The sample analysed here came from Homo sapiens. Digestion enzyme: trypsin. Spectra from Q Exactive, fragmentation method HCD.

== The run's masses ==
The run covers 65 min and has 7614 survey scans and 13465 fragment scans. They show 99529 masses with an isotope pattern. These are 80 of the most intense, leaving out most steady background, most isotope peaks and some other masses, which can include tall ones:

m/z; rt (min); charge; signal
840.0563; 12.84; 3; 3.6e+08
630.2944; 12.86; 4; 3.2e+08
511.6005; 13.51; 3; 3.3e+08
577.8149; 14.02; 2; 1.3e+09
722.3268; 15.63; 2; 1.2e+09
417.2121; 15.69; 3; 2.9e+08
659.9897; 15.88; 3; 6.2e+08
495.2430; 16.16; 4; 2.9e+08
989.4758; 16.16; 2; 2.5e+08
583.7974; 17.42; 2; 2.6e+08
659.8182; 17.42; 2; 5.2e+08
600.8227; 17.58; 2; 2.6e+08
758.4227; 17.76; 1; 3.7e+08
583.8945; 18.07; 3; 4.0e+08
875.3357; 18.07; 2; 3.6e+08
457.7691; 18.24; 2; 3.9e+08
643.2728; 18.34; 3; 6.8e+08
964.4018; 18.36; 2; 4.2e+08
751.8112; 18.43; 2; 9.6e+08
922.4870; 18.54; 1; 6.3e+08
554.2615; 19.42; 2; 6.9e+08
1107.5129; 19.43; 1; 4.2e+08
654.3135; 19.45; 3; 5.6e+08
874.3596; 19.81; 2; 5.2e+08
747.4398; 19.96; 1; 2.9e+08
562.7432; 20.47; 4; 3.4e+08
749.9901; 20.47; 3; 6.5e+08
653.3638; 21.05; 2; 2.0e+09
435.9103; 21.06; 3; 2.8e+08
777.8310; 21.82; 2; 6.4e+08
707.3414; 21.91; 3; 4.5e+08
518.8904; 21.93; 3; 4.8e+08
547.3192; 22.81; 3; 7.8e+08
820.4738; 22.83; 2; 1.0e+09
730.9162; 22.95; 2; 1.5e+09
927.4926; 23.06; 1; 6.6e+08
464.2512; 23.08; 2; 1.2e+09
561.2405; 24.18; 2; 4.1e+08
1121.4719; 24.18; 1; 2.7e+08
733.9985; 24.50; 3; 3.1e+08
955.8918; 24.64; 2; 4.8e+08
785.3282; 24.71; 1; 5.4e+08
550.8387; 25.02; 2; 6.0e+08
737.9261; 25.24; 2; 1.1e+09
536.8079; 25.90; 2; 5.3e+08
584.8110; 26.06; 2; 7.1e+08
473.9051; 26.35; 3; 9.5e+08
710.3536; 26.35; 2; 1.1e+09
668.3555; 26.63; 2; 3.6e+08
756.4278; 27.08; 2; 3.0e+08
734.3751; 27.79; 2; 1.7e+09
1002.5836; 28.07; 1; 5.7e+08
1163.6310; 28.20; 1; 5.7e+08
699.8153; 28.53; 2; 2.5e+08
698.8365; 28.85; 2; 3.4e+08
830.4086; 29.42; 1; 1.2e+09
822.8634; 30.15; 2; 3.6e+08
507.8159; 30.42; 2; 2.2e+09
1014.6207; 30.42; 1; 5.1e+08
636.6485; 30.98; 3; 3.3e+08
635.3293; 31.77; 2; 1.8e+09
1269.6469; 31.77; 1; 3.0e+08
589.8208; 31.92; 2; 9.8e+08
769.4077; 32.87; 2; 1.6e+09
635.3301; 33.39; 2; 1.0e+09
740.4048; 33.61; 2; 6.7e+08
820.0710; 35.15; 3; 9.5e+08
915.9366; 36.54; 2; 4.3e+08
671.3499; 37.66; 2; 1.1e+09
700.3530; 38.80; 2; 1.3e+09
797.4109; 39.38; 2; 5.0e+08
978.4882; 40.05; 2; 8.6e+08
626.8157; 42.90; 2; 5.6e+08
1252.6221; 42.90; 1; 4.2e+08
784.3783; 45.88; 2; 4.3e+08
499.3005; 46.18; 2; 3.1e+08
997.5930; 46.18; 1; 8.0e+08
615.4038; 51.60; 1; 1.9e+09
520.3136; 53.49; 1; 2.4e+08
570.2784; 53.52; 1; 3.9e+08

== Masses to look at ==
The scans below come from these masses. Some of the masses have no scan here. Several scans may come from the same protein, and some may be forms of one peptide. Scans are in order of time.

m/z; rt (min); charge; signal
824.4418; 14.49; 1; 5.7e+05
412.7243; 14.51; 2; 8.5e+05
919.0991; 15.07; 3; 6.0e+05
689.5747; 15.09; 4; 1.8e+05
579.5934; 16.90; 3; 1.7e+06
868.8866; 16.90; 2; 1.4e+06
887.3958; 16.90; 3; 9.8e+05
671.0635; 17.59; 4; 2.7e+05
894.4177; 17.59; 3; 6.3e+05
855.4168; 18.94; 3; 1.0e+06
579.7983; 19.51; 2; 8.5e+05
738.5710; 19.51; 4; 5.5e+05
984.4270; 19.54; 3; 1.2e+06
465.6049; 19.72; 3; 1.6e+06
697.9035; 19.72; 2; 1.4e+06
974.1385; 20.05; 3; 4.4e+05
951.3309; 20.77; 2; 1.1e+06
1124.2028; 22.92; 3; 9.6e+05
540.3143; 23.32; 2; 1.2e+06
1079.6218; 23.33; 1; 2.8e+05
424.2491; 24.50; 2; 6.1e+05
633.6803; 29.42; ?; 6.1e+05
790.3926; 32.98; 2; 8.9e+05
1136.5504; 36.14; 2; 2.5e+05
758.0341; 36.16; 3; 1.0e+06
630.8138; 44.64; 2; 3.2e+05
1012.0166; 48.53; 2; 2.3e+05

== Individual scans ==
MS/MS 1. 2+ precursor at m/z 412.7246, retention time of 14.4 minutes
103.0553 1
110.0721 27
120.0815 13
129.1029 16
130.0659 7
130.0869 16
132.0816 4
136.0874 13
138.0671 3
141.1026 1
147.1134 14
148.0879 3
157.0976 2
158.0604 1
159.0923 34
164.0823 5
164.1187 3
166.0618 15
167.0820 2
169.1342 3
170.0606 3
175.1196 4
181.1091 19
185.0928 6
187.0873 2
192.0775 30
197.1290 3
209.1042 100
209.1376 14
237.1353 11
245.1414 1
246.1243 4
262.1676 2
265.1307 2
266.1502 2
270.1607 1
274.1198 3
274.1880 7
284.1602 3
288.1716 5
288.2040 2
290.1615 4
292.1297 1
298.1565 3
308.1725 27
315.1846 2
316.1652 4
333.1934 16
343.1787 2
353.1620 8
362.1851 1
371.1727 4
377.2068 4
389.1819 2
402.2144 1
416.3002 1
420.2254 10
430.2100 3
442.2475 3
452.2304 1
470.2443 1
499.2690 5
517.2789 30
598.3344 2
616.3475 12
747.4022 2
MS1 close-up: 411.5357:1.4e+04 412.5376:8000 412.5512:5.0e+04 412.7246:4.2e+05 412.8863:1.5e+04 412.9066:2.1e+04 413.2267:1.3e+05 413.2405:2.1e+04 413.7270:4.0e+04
Suggested sequence: AHVPSWK
ID confidence: 99%
Runners-up: none
Source protein: Neurotensin/neuromedin N (NTS, P30990)
Explained peaks:
| m/z | ion |
|---|---|
| 147.11 | y1+ |
| 333.19 | y2+ |
| 420.23 | y3+ |
| 517.28 | y4+ |
| 616.35 | y5+ |
| 377.21 | y6++ |
| 209.10 | b2+ |
| 308.17 | b3+ |
| 129.10 | y1-H2O+ |
| 130.09 | y1-NH3+ |
| 315.18 | y2-H2O+ |
| 316.17 | y2-NH3+ |
| 402.21 | y3-H2O+ |
| 499.27 | y4-H2O+ |
| 598.33 | y5-H2O+ |
| 290.16 | b3-H2O+ |
| 181.11 | a2+ |
| 157.10 | PS-CO internal |
| 167.08 | PS-H2O internal |
| 169.13 | VP-CO internal |
| 185.09 | PS internal |
| 197.13 | VP internal |
| 237.14 | HV internal |
| 246.12 | SW-CO internal |
| 266.15 | VPS-H2O internal |
| 274.12 | SW internal |
| 284.16 | VPS internal |
| 353.16 | PSW-H2O internal |
| 371.17 | PSW internal |
| 470.24 | VPSW internal |
| 110.07 | imm(H) |
| 159.09 | imm(W) |

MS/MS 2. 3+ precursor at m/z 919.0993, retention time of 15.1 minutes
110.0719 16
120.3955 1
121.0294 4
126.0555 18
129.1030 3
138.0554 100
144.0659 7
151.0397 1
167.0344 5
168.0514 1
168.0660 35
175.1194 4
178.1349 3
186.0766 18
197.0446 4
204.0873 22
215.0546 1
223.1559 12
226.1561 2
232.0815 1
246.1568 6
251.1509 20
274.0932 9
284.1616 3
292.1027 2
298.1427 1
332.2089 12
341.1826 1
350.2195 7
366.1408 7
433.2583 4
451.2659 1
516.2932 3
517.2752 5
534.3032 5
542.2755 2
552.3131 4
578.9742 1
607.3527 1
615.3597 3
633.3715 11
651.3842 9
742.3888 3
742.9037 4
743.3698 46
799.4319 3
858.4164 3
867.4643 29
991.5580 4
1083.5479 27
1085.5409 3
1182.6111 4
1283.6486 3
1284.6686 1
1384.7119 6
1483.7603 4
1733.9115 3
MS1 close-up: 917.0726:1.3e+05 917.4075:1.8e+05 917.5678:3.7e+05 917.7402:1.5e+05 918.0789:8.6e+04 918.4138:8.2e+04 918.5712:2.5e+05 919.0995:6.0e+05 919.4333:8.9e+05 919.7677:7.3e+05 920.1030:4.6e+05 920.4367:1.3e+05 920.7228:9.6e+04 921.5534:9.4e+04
Suggested sequence: HLVTTVPKDPEAAEAR plus O-linked sugar of composition HexNAc2Hex2NeuAc1 (+1021.360 Da), site not determined
ID confidence: 90%
Runners-up: none
Source protein: Versican core protein (VCAN, P13611)
Explained peaks:
| m/z | ion |
|---|---|
| 175.12 | y1+ |
| 246.16 | y2+ |
| 517.28 | y5+ |
| 743.37 | y7+ |
| 1083.55 | y10+ |
| 542.28 | y10++ |
| 1182.61 | y11+ |
| 1283.65 | y12+ |
| 1384.71 | y13+ |
| 742.39 | y14++ |
| 251.15 | b2+ |
| 350.22 | b3+ |
| 451.27 | b4+ |
| 552.31 | b5+ |
| 651.38 | b6+ |
| 991.56 | b9+ |
| 332.21 | b3-H2O+ |
| 433.26 | b4-H2O+ |
| 534.30 | b5-H2O+ |
| 633.37 | b6-H2O+ |
| 223.16 | a2+ |
| 138.06 | HexNAc fragment |
| 144.07 | HexNAc fragment |
| 168.07 | HexNAc-2H2O |
| 186.08 | HexNAc-H2O |
| 204.09 | HexNAc |
| 274.09 | NeuAc-H2O |
| 292.10 | NeuAc |
| 366.14 | HexHexNAc |
| 867.46 | Y0++ |
| 1733.91 | Y0+ |
| 226.16 | PK internal |
| 298.14 | PEA internal |
| 341.18 | PKD internal |
| 110.07 | imm(H) |

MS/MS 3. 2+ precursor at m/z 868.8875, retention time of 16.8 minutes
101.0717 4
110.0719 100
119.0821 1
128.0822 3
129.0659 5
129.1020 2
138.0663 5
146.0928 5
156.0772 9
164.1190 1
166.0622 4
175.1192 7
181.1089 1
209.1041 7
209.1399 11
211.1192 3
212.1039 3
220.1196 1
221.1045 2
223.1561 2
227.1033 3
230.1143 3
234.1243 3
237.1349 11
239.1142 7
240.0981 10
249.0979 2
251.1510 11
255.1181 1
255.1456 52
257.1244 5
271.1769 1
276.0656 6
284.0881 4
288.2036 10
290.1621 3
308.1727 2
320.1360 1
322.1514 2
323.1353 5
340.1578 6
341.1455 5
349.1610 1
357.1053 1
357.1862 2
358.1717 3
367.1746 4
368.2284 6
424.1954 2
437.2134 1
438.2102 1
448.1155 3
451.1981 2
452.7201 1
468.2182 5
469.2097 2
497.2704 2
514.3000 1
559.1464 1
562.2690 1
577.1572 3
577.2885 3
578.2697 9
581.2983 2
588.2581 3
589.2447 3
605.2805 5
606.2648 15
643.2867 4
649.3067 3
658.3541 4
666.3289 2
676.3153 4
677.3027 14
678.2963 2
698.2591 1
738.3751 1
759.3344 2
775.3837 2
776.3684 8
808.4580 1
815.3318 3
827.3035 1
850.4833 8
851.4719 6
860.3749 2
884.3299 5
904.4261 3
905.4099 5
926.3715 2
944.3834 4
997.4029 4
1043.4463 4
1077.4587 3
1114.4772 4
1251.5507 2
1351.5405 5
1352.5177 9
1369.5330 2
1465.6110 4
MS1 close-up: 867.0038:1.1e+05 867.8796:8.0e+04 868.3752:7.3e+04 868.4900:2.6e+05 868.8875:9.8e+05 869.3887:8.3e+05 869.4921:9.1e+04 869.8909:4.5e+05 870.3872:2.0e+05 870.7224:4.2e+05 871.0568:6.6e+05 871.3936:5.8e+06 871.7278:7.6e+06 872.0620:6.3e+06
Suggested sequence: QQTQHAVEGDC[+57.0215]DIHV
ID confidence: 99%
Runners-up: none
Explained peaks:
| m/z | ion |
|---|---|
| 255.15 | y2+ |
| 368.23 | y3+ |
| 643.29 | y5+ |
| 815.33 | y7+ |
| 944.38 | y8+ |
| 1043.45 | y9+ |
| 1114.48 | y10+ |
| 1251.55 | y11+ |
| 257.12 | b2+ |
| 358.17 | b3+ |
| 1369.53 | b12+ |
| 237.13 | y2-H2O+ |
| 926.37 | y8-H2O+ |
| 239.11 | b2-H2O+ |
| 240.10 | b2-NH3+ |
| 340.16 | b3-H2O+ |
| 341.15 | b3-NH3+ |
| 468.22 | b4-H2O+ |
| 469.21 | b4-NH3+ |
| 605.28 | b5-H2O+ |
| 606.26 | b5-NH3+ |
| 676.32 | b6-H2O+ |
| 677.30 | b6-NH3+ |
| 775.38 | b7-H2O+ |
| 776.37 | b7-NH3+ |
| 904.43 | b8-H2O+ |
| 905.41 | b8-NH3+ |
| 452.72 | b8-H2O++ |
| 1077.46 | b10-NH3+ |
| 1351.54 | b12-H2O+ |
| 1352.52 | b12-NH3+ |
| 1465.61 | b13-NH3+ |
| 101.07 | a1+ |
| 860.37 | p-NH3++ |
| 181.11 | HA-CO internal |
| 209.10 | HA internal |
| 212.10 | QT-H2O internal |
| 223.16 | IH-CO internal |
| 230.11 | QT internal |
| 251.15 | IH internal |
| 276.07 | DC[+57.0215] internal |
| 308.17 | HAV internal |
| 349.16 | TQH-H2O internal |
| 367.17 | TQH internal |
| 437.21 | HAVE internal |
| 438.21 | TQHA internal |
| 448.12 | GDC[+57.0215]D internal |
| 110.07 | imm(H) |

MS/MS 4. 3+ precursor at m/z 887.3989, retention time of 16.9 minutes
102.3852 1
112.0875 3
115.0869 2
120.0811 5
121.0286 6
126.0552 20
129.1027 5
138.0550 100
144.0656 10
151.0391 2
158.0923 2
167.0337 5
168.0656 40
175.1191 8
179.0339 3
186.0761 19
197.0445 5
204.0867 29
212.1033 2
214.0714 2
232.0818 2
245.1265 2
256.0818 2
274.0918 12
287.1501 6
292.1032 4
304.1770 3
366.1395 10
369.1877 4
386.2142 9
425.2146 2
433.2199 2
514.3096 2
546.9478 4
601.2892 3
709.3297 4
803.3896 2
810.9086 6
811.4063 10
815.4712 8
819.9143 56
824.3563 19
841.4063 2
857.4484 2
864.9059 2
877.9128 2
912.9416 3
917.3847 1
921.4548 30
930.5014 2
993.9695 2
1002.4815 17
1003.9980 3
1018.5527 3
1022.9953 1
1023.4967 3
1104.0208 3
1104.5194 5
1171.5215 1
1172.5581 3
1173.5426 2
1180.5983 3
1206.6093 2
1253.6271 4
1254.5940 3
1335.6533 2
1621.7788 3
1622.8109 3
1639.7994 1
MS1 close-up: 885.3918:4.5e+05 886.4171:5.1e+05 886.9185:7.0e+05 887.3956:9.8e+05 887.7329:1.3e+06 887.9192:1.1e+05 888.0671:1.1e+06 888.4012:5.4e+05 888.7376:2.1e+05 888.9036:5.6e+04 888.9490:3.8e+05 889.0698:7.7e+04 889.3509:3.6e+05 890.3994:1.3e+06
Suggested sequence: FREFEDSTLKPNR + O-linked sugar of composition HexNAc2Hex2NeuAc1 (+1021.360 Da) (site open)
ID confidence: 90%
Runners-up: none
Source protein: Versican core protein (VCAN, P13611)
Explained peaks:
| m/z | ion |
|---|---|
| 175.12 | y1+ |
| 386.21 | y3+ |
| 514.31 | y4+ |
| 815.47 | y7+ |
| 930.50 | y8+ |
| 1206.61 | y10+ |
| 1335.65 | y11+ |
| 304.18 | b2+ |
| 433.22 | b3+ |
| 709.33 | b5+ |
| 824.36 | b6+ |
| 1253.63 | b10+ |
| 158.09 | y1-NH3+ |
| 369.19 | y3-NH3+ |
| 287.15 | b2-NH3+ |
| 138.06 | HexNAc fragment |
| 144.07 | HexNAc fragment |
| 168.07 | HexNAc-2H2O |
| 186.08 | HexNAc-H2O |
| 204.09 | HexNAc |
| 274.09 | NeuAc-H2O |
| 292.10 | NeuAc |
| 366.14 | HexHexNAc |
| 546.95 | Y0+++ |
| 819.91 | Y0++ |
| 921.45 | Y1++ |
| 212.10 | PN internal |
| 112.09 | imm(R-NH3) |
| 120.08 | imm(F) |

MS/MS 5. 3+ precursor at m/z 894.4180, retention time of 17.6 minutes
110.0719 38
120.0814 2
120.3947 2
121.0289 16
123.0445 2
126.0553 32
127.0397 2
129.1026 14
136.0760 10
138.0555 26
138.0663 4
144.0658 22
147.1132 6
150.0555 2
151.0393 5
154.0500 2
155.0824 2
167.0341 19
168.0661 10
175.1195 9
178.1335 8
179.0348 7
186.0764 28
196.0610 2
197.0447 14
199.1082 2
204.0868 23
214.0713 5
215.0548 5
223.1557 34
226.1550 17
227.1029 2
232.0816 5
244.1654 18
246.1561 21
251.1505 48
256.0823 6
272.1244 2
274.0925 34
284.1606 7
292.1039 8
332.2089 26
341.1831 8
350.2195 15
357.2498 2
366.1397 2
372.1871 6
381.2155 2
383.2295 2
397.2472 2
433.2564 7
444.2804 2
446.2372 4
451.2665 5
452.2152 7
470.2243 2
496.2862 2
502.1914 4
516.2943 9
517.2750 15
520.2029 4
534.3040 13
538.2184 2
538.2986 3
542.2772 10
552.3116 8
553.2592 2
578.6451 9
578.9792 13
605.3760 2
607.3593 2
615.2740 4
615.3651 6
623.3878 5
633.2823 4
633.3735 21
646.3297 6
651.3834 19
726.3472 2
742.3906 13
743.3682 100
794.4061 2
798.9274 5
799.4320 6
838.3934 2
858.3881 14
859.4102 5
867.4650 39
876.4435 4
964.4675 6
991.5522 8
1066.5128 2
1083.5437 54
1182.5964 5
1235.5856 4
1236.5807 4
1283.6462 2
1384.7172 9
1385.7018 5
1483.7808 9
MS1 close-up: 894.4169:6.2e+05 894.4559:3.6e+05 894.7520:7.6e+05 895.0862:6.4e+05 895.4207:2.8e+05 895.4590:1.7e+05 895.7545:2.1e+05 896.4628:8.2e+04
Suggested sequence: HLVTTVPKDPEAAEAR, carrying O-linked sugar of composition HexNAc1Hex1NeuAc2 (+947.323 Da) at an undetermined site
ID confidence: 90%
Runners-up: none
Source protein: Versican core protein (VCAN, P13611)
Explained peaks:
| m/z | ion |
|---|---|
| 175.12 | y1+ |
| 246.16 | y2+ |
| 446.24 | y4+ |
| 517.28 | y5+ |
| 743.37 | y7+ |
| 372.19 | y7++ |
| 858.39 | y8+ |
| 1083.54 | y10+ |
| 542.28 | y10++ |
| 1182.60 | y11+ |
| 1283.65 | y12+ |
| 1384.72 | y13+ |
| 1483.78 | y14+ |
| 742.39 | y14++ |
| 798.93 | y15++ |
| 251.15 | b2+ |
| 350.22 | b3+ |
| 451.27 | b4+ |
| 552.31 | b5+ |
| 651.38 | b6+ |
| 991.55 | b9+ |
| 496.29 | b9++ |
| 726.35 | y7-NH3+ |
| 1066.51 | y10-NH3+ |
| 332.21 | b3-H2O+ |
| 433.26 | b4-H2O+ |
| 534.30 | b5-H2O+ |
| 633.37 | b6-H2O+ |
| 223.16 | a2+ |
| 623.39 | a6+ |
| 138.06 | HexNAc fragment |
| 144.07 | HexNAc fragment |
| 168.07 | HexNAc-2H2O |
| 186.08 | HexNAc-H2O |
| 204.09 | HexNAc |
| 274.09 | NeuAc-H2O |
| 292.10 | NeuAc |
| 366.14 | HexHexNAc |
| 578.65 | Y0+++ |
| 646.33 | Y1+++ |
| 867.47 | Y0++ |
| 199.11 | PE-CO internal |
| 226.16 | PK internal |
| 227.10 | PE internal |
| 272.12 | EAA internal |
| 341.18 | PKD internal |
| 470.22 | KDPE internal |
| 110.07 | imm(H) |
| 578.98 | Y0+++ isotope |
| 799.43 | y15++ isotope |

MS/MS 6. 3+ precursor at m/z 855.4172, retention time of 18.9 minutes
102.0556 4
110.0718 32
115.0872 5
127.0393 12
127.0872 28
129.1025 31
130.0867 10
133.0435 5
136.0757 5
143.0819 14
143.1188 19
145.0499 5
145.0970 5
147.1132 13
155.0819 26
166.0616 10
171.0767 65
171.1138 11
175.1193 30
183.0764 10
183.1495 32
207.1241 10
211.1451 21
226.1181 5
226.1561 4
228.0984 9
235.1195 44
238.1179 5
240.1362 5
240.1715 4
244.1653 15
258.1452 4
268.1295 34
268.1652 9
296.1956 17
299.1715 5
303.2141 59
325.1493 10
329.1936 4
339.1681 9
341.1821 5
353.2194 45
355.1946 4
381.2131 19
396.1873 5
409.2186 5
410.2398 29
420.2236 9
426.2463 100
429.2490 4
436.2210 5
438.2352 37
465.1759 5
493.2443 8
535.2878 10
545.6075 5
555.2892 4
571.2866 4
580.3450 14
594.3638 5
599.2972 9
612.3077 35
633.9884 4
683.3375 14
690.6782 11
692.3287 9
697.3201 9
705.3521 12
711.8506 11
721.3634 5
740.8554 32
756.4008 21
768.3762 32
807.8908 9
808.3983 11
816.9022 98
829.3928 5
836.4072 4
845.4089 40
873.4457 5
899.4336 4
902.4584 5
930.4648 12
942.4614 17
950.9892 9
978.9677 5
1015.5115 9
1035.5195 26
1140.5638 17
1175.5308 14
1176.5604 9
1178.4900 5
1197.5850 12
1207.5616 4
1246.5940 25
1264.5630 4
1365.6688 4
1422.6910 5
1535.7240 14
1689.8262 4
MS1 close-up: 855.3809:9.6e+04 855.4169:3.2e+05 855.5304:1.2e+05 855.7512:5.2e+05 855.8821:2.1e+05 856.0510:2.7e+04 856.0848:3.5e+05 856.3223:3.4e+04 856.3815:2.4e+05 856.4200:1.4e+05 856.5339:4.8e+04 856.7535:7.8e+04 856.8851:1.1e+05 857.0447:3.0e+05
Suggested sequence: unknown

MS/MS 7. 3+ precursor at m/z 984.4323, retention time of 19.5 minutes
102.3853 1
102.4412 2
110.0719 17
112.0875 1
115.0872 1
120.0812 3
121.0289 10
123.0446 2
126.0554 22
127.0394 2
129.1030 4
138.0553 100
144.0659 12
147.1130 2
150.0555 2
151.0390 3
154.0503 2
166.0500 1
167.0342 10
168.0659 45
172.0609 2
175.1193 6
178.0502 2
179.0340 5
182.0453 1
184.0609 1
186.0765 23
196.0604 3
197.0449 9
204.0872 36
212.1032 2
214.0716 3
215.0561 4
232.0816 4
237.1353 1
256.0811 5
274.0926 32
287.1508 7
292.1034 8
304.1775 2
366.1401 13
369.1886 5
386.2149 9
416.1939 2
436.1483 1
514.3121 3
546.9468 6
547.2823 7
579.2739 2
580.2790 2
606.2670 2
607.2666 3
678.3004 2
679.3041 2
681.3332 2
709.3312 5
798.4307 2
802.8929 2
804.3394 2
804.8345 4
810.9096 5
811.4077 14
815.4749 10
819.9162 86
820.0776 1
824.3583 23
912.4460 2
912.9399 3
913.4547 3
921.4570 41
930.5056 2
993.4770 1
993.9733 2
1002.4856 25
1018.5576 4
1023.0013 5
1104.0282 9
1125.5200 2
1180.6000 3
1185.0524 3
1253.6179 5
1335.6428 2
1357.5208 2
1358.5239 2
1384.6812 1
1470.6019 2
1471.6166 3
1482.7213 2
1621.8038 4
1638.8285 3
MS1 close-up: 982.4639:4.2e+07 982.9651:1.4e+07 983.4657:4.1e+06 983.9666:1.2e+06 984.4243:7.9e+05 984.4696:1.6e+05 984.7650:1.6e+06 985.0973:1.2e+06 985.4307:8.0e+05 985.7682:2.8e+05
Suggested sequence: FREFEDSTLKPNR, carrying O-linked sugar of composition HexNAc2Hex2NeuAc2 (+1312.455 Da) at an undetermined site
ID confidence: 90%
Runners-up: none
Source protein: Versican core protein (VCAN, P13611)
Explained peaks:
| m/z | ion |
|---|---|
| 175.12 | y1+ |
| 386.21 | y3+ |
| 514.31 | y4+ |
| 815.47 | y7+ |
| 930.51 | y8+ |
| 304.18 | b2+ |
| 709.33 | b5+ |
| 824.36 | b6+ |
| 1125.52 | b9+ |
| 1253.62 | b10+ |
| 369.19 | y3-NH3+ |
| 287.15 | b2-NH3+ |
| 416.19 | b3-NH3+ |
| 681.33 | a5+ |
| 138.06 | HexNAc fragment |
| 144.07 | HexNAc fragment |
| 168.07 | HexNAc-2H2O |
| 186.08 | HexNAc-H2O |
| 204.09 | HexNAc |
| 274.09 | NeuAc-H2O |
| 292.10 | NeuAc |
| 366.14 | HexHexNAc |
| 546.95 | Y0+++ |
| 819.92 | Y0++ |
| 921.46 | Y1++ |
| 1638.83 | Y0+ |
| 212.10 | PN internal |
| 112.09 | imm(R-NH3) |
| 120.08 | imm(F) |
| 547.28 | Y0+++ isotope |

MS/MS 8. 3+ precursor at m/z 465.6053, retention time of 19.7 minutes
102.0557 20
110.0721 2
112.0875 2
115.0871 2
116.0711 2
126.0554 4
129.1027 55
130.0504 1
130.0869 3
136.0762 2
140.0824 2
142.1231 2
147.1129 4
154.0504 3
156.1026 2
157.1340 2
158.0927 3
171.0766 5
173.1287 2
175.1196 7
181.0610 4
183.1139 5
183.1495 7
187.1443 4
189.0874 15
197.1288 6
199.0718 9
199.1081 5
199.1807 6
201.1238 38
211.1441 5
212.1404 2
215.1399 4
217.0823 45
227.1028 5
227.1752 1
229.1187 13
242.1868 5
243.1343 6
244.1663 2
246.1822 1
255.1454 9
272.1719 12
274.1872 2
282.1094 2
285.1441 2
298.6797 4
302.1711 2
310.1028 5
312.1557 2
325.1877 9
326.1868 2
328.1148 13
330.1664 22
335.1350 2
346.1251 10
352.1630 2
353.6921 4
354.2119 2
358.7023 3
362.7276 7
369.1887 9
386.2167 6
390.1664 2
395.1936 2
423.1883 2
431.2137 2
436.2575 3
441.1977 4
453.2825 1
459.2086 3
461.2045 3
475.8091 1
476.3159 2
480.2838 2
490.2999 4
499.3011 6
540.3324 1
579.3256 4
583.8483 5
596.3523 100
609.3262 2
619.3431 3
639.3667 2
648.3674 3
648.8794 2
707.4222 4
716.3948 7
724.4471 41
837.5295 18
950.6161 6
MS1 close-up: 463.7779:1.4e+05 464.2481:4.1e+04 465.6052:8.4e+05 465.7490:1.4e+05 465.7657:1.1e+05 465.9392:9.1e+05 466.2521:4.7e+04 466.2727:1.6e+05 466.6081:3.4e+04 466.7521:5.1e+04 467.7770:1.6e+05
Suggested sequence: VESELIKPINPR
ID confidence: 99%
Runners-up: none
Source protein: Vitamin K-dependent protein S (PROS1, P07225)
Explained peaks:
| m/z | ion |
|---|---|
| 175.12 | y1+ |
| 272.17 | y2+ |
| 386.22 | y3+ |
| 499.30 | y4+ |
| 596.35 | y5+ |
| 298.68 | y5++ |
| 724.45 | y6+ |
| 362.73 | y6++ |
| 837.53 | y7+ |
| 950.62 | y8+ |
| 475.81 | y8++ |
| 540.33 | y9++ |
| 583.85 | y10++ |
| 648.37 | y11++ |
| 229.12 | b2+ |
| 158.09 | y1-NH3+ |
| 255.15 | y2-NH3+ |
| 369.19 | y3-NH3+ |
| 579.33 | y5-NH3+ |
| 707.42 | y6-NH3+ |
| 354.21 | y6-NH3++ |
| 639.37 | y11-H2O++ |
| 201.12 | a2+ |
| 183.15 | PI-CO internal |
| 189.09 | ES-CO internal |
| 199.07 | ES-H2O internal |
| 199.18 | LI-CO internal |
| 211.14 | PI internal |
| 215.14 | EL-CO internal |
| 217.08 | ES internal |
| 227.18 | LI internal |
| 242.19 | IK internal |
| 243.13 | EL internal |
| 312.16 | SEL-H2O internal |
| 325.19 | PIN internal |
| 328.11 | ESE-H2O internal |
| 330.17 | SEL internal |
| 346.13 | ESE internal |
| 453.28 | KPIN internal |
| 459.21 | ESEL internal |
| 102.06 | imm(E) |
| 112.09 | imm(R-NH3) |

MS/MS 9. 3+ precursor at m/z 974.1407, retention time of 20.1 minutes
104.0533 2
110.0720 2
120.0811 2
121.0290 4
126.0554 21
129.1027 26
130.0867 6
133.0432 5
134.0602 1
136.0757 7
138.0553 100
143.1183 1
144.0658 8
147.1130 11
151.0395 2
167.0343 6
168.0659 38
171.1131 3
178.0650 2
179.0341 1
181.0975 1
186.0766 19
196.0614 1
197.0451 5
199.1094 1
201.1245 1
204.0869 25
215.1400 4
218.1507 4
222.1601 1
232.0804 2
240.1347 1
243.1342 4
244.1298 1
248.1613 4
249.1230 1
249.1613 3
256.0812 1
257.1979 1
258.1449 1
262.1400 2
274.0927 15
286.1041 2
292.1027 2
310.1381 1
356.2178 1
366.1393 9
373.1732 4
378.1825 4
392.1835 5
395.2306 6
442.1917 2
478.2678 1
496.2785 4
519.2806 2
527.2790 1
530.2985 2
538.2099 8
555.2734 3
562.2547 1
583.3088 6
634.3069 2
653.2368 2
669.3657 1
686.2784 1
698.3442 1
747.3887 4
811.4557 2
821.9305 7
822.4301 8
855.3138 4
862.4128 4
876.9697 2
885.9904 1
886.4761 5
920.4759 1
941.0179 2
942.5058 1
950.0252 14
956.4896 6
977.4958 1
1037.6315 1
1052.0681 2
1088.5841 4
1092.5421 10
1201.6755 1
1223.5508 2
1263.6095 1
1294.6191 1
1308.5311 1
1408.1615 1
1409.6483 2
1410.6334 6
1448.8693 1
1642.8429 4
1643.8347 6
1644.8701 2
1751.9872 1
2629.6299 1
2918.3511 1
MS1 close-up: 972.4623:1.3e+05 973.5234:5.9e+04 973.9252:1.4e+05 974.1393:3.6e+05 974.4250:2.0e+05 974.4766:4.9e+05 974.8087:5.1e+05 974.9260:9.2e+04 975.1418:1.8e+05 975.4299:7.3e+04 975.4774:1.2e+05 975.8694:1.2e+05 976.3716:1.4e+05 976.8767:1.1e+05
Suggested sequence: KKPT[+1021.3598]ENIIIDLDKEDK
ID confidence: 90%
Runners-up: none
Source protein: Versican core protein (VCAN, P13611)
Explained peaks:
| m/z | ion |
|---|---|
| 147.11 | y1+ |
| 262.14 | y2+ |
| 519.28 | y4+ |
| 634.31 | y5+ |
| 747.39 | y6+ |
| 862.41 | y7+ |
| 1088.58 | y9+ |
| 1201.68 | y10+ |
| 1642.84 | y14+ |
| 821.93 | y14++ |
| 885.99 | y15++ |
| 257.20 | b2+ |
| 129.10 | b2++ |
| 811.46 | b7+ |
| 1037.63 | b9+ |
| 876.97 | b15++ |
| 130.09 | y1-NH3+ |
| 244.13 | y2-H2O+ |
| 373.17 | y3-H2O+ |
| 138.06 | HexNAc fragment |
| 144.07 | HexNAc fragment |
| 168.07 | HexNAc-2H2O |
| 186.08 | HexNAc-H2O |
| 204.09 | HexNAc |
| 274.09 | NeuAc-H2O |
| 292.10 | NeuAc |
| 366.14 | HexHexNAc |
| 950.03 | Y0++ |
| 171.11 | PT-CO internal |
| 181.10 | PT-H2O internal |
| 199.11 | PT internal |
| 240.13 | KE-H2O internal |
| 258.14 | KE internal |
| 442.19 | PTEN internal |
| 555.27 | PTENI internal |
| 822.43 | y14++ isotope |
| 1643.83 | y14+ isotope |

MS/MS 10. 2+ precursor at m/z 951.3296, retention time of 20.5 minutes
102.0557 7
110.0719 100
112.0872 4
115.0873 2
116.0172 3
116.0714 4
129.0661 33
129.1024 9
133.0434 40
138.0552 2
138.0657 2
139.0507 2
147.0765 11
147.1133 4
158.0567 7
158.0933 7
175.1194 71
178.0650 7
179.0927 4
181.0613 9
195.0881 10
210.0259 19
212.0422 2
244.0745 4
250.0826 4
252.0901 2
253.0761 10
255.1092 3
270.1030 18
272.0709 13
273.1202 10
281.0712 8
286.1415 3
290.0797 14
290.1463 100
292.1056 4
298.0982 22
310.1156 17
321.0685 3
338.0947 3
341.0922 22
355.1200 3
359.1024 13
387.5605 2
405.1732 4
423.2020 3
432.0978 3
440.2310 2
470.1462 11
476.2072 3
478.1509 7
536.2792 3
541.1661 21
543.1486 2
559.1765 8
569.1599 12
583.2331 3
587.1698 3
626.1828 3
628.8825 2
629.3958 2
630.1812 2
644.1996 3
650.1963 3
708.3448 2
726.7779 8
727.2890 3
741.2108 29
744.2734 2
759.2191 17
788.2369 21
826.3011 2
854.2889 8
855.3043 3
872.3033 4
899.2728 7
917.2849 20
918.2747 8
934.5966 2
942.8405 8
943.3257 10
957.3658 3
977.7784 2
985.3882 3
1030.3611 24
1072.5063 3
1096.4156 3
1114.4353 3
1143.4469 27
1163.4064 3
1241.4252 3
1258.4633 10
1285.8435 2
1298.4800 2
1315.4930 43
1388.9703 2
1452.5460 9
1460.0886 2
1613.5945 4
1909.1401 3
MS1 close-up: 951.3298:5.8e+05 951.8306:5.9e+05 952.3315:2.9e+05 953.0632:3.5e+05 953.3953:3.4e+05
Suggested sequence: unidentified

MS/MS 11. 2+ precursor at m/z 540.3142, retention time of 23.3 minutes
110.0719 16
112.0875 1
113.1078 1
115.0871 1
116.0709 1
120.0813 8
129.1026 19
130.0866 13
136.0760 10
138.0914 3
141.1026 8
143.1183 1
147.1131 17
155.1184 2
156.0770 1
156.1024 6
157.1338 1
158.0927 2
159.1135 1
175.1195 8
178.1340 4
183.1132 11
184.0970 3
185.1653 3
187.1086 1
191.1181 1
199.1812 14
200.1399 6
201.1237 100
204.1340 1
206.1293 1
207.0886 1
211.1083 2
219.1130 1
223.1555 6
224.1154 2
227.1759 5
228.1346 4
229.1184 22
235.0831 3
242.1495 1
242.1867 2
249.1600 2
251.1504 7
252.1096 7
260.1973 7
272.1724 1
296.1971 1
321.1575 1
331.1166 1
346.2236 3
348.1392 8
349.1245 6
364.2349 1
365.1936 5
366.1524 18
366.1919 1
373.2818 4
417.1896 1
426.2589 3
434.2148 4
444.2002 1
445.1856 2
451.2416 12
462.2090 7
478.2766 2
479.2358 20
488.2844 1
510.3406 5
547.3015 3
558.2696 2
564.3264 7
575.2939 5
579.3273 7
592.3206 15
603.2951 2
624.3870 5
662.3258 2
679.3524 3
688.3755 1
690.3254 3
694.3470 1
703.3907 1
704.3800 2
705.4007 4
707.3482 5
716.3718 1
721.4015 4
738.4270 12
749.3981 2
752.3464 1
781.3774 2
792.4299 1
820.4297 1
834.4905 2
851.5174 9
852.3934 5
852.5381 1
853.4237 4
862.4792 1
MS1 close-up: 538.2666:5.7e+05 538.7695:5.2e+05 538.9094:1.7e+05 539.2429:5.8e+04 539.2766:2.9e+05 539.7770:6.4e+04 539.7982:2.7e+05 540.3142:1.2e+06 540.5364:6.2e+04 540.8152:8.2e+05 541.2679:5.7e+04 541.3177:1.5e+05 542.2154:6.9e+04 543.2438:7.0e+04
Suggested sequence: DLLNNHILK
ID confidence: 99%
Runners-up: none
Source protein: Transforming growth factor-beta-induced protein ig-h3 (TGFBI, Q15582)
Explained peaks:
| m/z | ion |
|---|---|
| 147.11 | y1+ |
| 260.20 | y2+ |
| 373.28 | y3+ |
| 510.34 | y4+ |
| 624.39 | y5+ |
| 738.43 | y6+ |
| 851.52 | y7+ |
| 426.26 | y7++ |
| 229.12 | b2+ |
| 707.35 | b6+ |
| 820.43 | b7+ |
| 129.10 | y1-H2O+ |
| 130.09 | y1-NH3+ |
| 242.19 | y2-H2O+ |
| 721.40 | y6-NH3+ |
| 834.49 | y7-NH3+ |
| 211.11 | b2-H2O+ |
| 690.33 | b6-NH3+ |
| 201.12 | a2+ |
| 679.35 | a6+ |
| 199.18 | LL-CO internal |
| 200.14 | LN-CO internal |
| 223.16 | HI-CO internal |
| 224.12 | NH-CO internal |
| 227.18 | LL internal |
| 228.13 | LN internal |
| 251.15 | HI internal |
| 252.11 | NH internal |
| 364.23 | HIL internal |
| 365.19 | NHI internal |
| 366.15 | NNH internal |
| 478.28 | NHIL internal |
| 479.24 | LNNH internal |
| 110.07 | imm(H) |

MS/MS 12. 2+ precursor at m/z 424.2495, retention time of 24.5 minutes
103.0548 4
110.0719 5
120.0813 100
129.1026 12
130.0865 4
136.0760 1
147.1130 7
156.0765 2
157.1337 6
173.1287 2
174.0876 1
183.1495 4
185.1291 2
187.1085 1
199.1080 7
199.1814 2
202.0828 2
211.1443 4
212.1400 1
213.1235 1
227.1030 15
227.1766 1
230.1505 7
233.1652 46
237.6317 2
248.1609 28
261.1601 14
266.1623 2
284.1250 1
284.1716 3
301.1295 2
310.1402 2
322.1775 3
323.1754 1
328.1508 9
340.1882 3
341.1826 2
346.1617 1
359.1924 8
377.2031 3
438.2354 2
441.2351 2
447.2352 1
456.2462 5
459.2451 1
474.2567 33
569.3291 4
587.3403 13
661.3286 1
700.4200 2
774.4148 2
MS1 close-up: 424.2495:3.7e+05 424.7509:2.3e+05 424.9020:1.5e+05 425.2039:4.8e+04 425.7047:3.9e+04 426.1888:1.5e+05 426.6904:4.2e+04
Suggested sequence: FLLPETK
ID confidence: 99%
Runners-up: none
Source protein: Soluble calcium-activated nucleotidase 1 (CANT1, Q8WVQ1) (or a close relative)
Explained peaks:
| m/z | ion |
|---|---|
| 147.11 | y1+ |
| 248.16 | y2+ |
| 377.20 | y3+ |
| 474.26 | y4+ |
| 237.63 | y4++ |
| 587.34 | y5+ |
| 700.42 | y6+ |
| 261.16 | b2+ |
| 129.10 | y1-H2O+ |
| 130.09 | y1-NH3+ |
| 230.15 | y2-H2O+ |
| 359.19 | y3-H2O+ |
| 456.25 | y4-H2O+ |
| 569.33 | y5-H2O+ |
| 233.17 | a2+ |
| 183.15 | LP-CO internal |
| 199.11 | PE-CO internal |
| 199.18 | LL-CO internal |
| 211.14 | LP internal |
| 227.10 | PE internal |
| 227.18 | LL internal |
| 310.14 | PET-H2O internal |
| 322.18 | LPE-H2O internal |
| 328.15 | PET internal |
| 340.19 | LPE internal |
| 441.24 | LPET internal |
| 120.08 | imm(F) |

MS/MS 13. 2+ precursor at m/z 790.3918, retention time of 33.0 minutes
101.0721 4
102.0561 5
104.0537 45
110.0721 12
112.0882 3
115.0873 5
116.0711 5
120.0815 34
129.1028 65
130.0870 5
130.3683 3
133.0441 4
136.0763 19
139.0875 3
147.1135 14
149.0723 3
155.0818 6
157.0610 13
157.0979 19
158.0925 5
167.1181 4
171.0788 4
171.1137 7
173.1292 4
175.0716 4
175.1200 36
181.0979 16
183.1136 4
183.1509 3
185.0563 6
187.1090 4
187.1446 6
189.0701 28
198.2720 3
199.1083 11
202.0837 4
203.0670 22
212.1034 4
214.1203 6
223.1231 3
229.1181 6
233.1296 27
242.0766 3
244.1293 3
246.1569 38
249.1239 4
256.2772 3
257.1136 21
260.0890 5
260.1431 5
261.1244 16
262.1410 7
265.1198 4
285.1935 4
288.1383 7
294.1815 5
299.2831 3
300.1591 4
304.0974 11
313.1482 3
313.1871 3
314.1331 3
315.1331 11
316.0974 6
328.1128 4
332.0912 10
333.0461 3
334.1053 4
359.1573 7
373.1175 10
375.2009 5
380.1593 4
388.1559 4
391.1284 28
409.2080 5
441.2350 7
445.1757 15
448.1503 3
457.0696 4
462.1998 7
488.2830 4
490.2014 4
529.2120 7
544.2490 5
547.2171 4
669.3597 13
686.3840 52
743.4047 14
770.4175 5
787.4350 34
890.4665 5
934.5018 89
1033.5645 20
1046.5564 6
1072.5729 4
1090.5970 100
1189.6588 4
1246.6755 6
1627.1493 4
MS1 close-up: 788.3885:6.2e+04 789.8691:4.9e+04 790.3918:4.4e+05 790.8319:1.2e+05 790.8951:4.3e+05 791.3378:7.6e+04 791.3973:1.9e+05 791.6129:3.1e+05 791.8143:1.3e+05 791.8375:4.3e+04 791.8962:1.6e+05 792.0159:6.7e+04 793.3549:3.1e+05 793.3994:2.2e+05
Suggested sequence: SDMGVGVFTPTIEAR
ID confidence: 99%
Runners-up: none
Source protein: Receptor-type tyrosine-protein phosphatase F (PTPRF, P10586)
Explained peaks:
| m/z | ion |
|---|---|
| 175.12 | y1+ |
| 246.16 | y2+ |
| 375.20 | y3+ |
| 488.28 | y4+ |
| 686.38 | y6+ |
| 787.44 | y7+ |
| 934.50 | y8+ |
| 1033.56 | y9+ |
| 1090.60 | y10+ |
| 1189.66 | y11+ |
| 1246.68 | y12+ |
| 203.07 | b2+ |
| 334.11 | b3+ |
| 391.13 | b4+ |
| 490.20 | b5+ |
| 547.22 | b6+ |
| 158.09 | y1-NH3+ |
| 669.36 | y6-NH3+ |
| 770.42 | y7-NH3+ |
| 1072.57 | y10-H2O+ |
| 185.06 | b2-H2O+ |
| 316.10 | b3-H2O+ |
| 373.12 | b4-H2O+ |
| 529.21 | b6-H2O+ |
| 175.07 | a2+ |
| 462.20 | a5+ |
| 129.10 | GV-CO internal |
| 157.10 | GV internal |
| 171.11 | TP-CO internal |
| 181.10 | TP-H2O internal |
| 189.07 | MG internal |
| 199.11 | TP internal |
| 214.12 | GVG internal |
| 249.12 | FT internal |
| 288.14 | MGV internal |
| 304.10 | DMG internal |
| 313.19 | GVGV internal |
| 441.24 | PTIE internal |
| 102.06 | imm(E) |
| 104.05 | imm(M) |
| 112.09 | imm(R-NH3) |
| 120.08 | imm(F) |

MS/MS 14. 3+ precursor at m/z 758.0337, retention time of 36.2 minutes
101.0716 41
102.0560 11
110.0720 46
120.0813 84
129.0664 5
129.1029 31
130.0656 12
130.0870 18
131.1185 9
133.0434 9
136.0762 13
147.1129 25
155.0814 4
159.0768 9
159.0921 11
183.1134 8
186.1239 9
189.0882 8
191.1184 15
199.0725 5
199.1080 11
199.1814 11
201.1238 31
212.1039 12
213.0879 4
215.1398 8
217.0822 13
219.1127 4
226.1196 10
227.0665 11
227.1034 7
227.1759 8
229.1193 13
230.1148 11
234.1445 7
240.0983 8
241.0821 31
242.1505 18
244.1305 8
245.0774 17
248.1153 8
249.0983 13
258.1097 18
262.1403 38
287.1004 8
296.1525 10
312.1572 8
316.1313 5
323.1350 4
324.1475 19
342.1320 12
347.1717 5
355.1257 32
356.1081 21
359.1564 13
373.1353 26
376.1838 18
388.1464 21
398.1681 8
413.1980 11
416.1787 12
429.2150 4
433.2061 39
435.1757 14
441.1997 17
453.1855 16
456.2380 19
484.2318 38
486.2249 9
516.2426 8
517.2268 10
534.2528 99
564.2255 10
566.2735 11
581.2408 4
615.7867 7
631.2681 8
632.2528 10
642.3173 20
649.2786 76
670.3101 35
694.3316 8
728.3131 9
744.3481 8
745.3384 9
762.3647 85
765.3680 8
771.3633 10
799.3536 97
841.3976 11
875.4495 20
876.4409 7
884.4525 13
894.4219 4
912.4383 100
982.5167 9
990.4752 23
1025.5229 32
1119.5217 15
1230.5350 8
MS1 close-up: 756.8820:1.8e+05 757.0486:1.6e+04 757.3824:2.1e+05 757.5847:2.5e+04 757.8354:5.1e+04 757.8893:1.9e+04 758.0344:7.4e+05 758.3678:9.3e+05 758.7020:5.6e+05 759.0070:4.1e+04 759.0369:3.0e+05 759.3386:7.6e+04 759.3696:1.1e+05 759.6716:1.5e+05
Suggested sequence: AFQHWELIQEDILDTGNDK
ID confidence: 99%
Runners-up: none
Source protein: Neurotensin/neuromedin N (NTS, P30990)
Explained peaks:
| m/z | ion |
|---|---|
| 147.11 | y1+ |
| 262.14 | y2+ |
| 376.18 | y3+ |
| 433.21 | y4+ |
| 534.25 | y5+ |
| 649.28 | y6+ |
| 762.36 | y7+ |
| 875.45 | y8+ |
| 990.48 | y9+ |
| 1119.52 | y10+ |
| 219.11 | b2+ |
| 347.17 | b3+ |
| 484.23 | b4+ |
| 670.31 | b5+ |
| 799.35 | b6+ |
| 912.44 | b7+ |
| 1025.52 | b8+ |
| 129.10 | y1-H2O+ |
| 130.09 | y1-NH3+ |
| 244.13 | y2-H2O+ |
| 359.16 | y3-NH3+ |
| 416.18 | y4-NH3+ |
| 516.24 | y5-H2O+ |
| 517.23 | y5-NH3+ |
| 631.27 | y6-H2O+ |
| 632.25 | y6-NH3+ |
| 744.35 | y7-H2O+ |
| 745.34 | y7-NH3+ |
| 894.42 | b7-H2O+ |
| 191.12 | a2+ |
| 456.24 | a4+ |
| 642.32 | a5+ |
| 771.36 | a6+ |
| 159.08 | TG internal |
| 189.09 | DT-CO internal |
| 199.07 | DT-H2O internal |
| 199.18 | LI-CO internal |
| 201.12 | DI-CO internal |
| 217.08 | DT internal |
| 227.07 | ED-H2O internal |
| 227.18 | LI internal |
| 229.12 | DI internal |
| 230.11 | QE-CO internal |
| 240.10 | QE-H2O internal |
| 242.15 | IQ internal |
| 245.08 | ED internal |
| 258.11 | QE internal |
| 287.10 | GND internal |
| 296.15 | HW-CO internal |
| 316.13 | WE internal |
| 324.15 | HW internal |
| 355.13 | QED-H2O internal |
| 373.14 | QED internal |
| 388.15 | DTGN internal |
| 429.22 | WEL internal |
| 435.18 | HWE-H2O internal |
| 453.19 | HWE internal |
| 566.27 | HWEL internal |
| 101.07 | imm(Q) |
| 102.06 | imm(E) |
| 110.07 | imm(H) |
| 120.08 | imm(F) |
| 159.09 | imm(W) |

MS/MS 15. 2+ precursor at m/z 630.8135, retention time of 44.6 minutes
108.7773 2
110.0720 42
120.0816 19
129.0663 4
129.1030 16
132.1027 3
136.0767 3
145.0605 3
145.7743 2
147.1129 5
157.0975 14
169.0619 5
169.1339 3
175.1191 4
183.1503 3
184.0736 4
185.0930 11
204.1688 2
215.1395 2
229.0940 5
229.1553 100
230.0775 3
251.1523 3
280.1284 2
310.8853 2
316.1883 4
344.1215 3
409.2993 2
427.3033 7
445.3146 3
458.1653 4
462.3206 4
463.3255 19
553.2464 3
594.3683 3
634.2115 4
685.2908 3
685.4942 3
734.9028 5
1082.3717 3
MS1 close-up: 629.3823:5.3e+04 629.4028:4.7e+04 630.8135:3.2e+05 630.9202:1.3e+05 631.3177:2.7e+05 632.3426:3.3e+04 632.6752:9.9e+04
Suggested sequence: NNNDNIFLSPL
ID confidence: 99%
Runners-up: none
Explained peaks:
| m/z | ion |
|---|---|
| 132.10 | y1+ |
| 229.16 | y2+ |
| 316.19 | y3+ |
| 229.09 | b2+ |
| 458.17 | b4+ |
| 685.29 | b6+ |
| 157.10 | SP-CO internal |
| 185.09 | SP internal |
| 230.08 | ND internal |
| 344.12 | NND internal |
| 120.08 | imm(F) |

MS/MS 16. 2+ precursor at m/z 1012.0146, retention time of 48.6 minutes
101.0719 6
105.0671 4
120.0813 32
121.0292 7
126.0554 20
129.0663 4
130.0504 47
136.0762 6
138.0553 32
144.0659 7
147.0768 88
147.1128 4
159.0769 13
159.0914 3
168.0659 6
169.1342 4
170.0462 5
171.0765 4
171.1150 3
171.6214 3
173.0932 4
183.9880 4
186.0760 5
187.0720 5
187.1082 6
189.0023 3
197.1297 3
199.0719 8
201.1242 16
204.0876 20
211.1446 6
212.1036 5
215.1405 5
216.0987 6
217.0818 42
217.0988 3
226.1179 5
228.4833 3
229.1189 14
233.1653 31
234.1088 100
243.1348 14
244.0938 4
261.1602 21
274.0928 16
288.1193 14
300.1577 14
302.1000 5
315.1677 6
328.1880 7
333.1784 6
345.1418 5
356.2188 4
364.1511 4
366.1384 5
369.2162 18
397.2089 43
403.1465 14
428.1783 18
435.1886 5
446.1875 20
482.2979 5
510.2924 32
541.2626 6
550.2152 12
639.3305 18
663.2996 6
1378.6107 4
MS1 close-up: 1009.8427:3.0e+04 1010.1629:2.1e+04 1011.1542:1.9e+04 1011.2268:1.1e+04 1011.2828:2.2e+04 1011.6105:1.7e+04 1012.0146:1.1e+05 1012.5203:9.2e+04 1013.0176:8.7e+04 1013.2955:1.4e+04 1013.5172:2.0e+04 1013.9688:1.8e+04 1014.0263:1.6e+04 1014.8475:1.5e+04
Suggested sequence: not identified

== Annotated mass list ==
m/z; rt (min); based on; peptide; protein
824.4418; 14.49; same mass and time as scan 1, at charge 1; AHVPSWK; NTS
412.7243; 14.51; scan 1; AHVPSWK; NTS
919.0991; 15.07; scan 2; HLVTTVPKDPEAAEAR with O-linked sugar of composition HexNAc2Hex2NeuAc1 (+1021.360 Da) (unlocalised); VCAN
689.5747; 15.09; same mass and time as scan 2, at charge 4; HLVTTVPKDPEAAEAR plus O-linked sugar of composition HexNAc2Hex2NeuAc1 (+1021.360 Da), site not determined; VCAN
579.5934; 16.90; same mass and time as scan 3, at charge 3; QQTQHAVEGDC[+57.0215]DIHV; -
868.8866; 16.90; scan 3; QQTQHAVEGDC[+57.0215]DIHV; -
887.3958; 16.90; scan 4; FREFEDSTLKPNR, carrying O-linked sugar of composition HexNAc2Hex2NeuAc1 (+1021.360 Da) at an undetermined site; VCAN
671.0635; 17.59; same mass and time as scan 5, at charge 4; HLVTTVPKDPEAAEAR plus O-linked sugar of composition HexNAc1Hex1NeuAc2 (+947.323 Da), site not determined; VCAN
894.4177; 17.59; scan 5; HLVTTVPKDPEAAEAR plus O-linked sugar of composition HexNAc1Hex1NeuAc2 (+947.323 Da), site not determined; VCAN
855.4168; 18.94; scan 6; no label; -
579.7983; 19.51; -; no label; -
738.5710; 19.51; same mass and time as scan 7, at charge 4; FREFEDSTLKPNR, carrying O-linked sugar of composition HexNAc2Hex2NeuAc2 (+1312.455 Da) at an undetermined site; VCAN
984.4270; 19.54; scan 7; FREFEDSTLKPNR, carrying O-linked sugar of composition HexNAc2Hex2NeuAc2 (+1312.455 Da) at an undetermined site; VCAN
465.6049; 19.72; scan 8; VESELIKPINPR; PROS1
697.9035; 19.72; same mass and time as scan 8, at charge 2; VESELIKPINPR; PROS1
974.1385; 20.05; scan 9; KKPT[+1021.3598]ENIIIDLDKEDK; VCAN
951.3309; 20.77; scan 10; no label; -
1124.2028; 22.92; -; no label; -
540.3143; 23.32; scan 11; DLLNNHILK; TGFBI
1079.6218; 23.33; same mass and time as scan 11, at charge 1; DLLNNHILK; TGFBI
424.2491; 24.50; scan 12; FLLPETK; CANT1 (or a close relative)
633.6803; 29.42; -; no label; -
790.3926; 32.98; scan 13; SDMGVGVFTPTIEAR; PTPRF
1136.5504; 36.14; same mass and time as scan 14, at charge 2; AFQHWELIQEDILDTGNDK; NTS
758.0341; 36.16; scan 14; AFQHWELIQEDILDTGNDK; NTS
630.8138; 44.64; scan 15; NNNDNIFLSPL; -
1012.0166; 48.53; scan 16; no label; -

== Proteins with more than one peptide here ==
- Scans 1 and 14: 2 peptides of Neurotensin/neuromedin N (NTS, P30990). These scans cover residues 49-55 and 115-133 of its 170 residues.
- Scans 2, 4, 5, 7 and 9: 3 peptides of Versican core protein (VCAN, P13611). These scans cover residues 1415-1430 and 2524-2552 of its 3396 residues.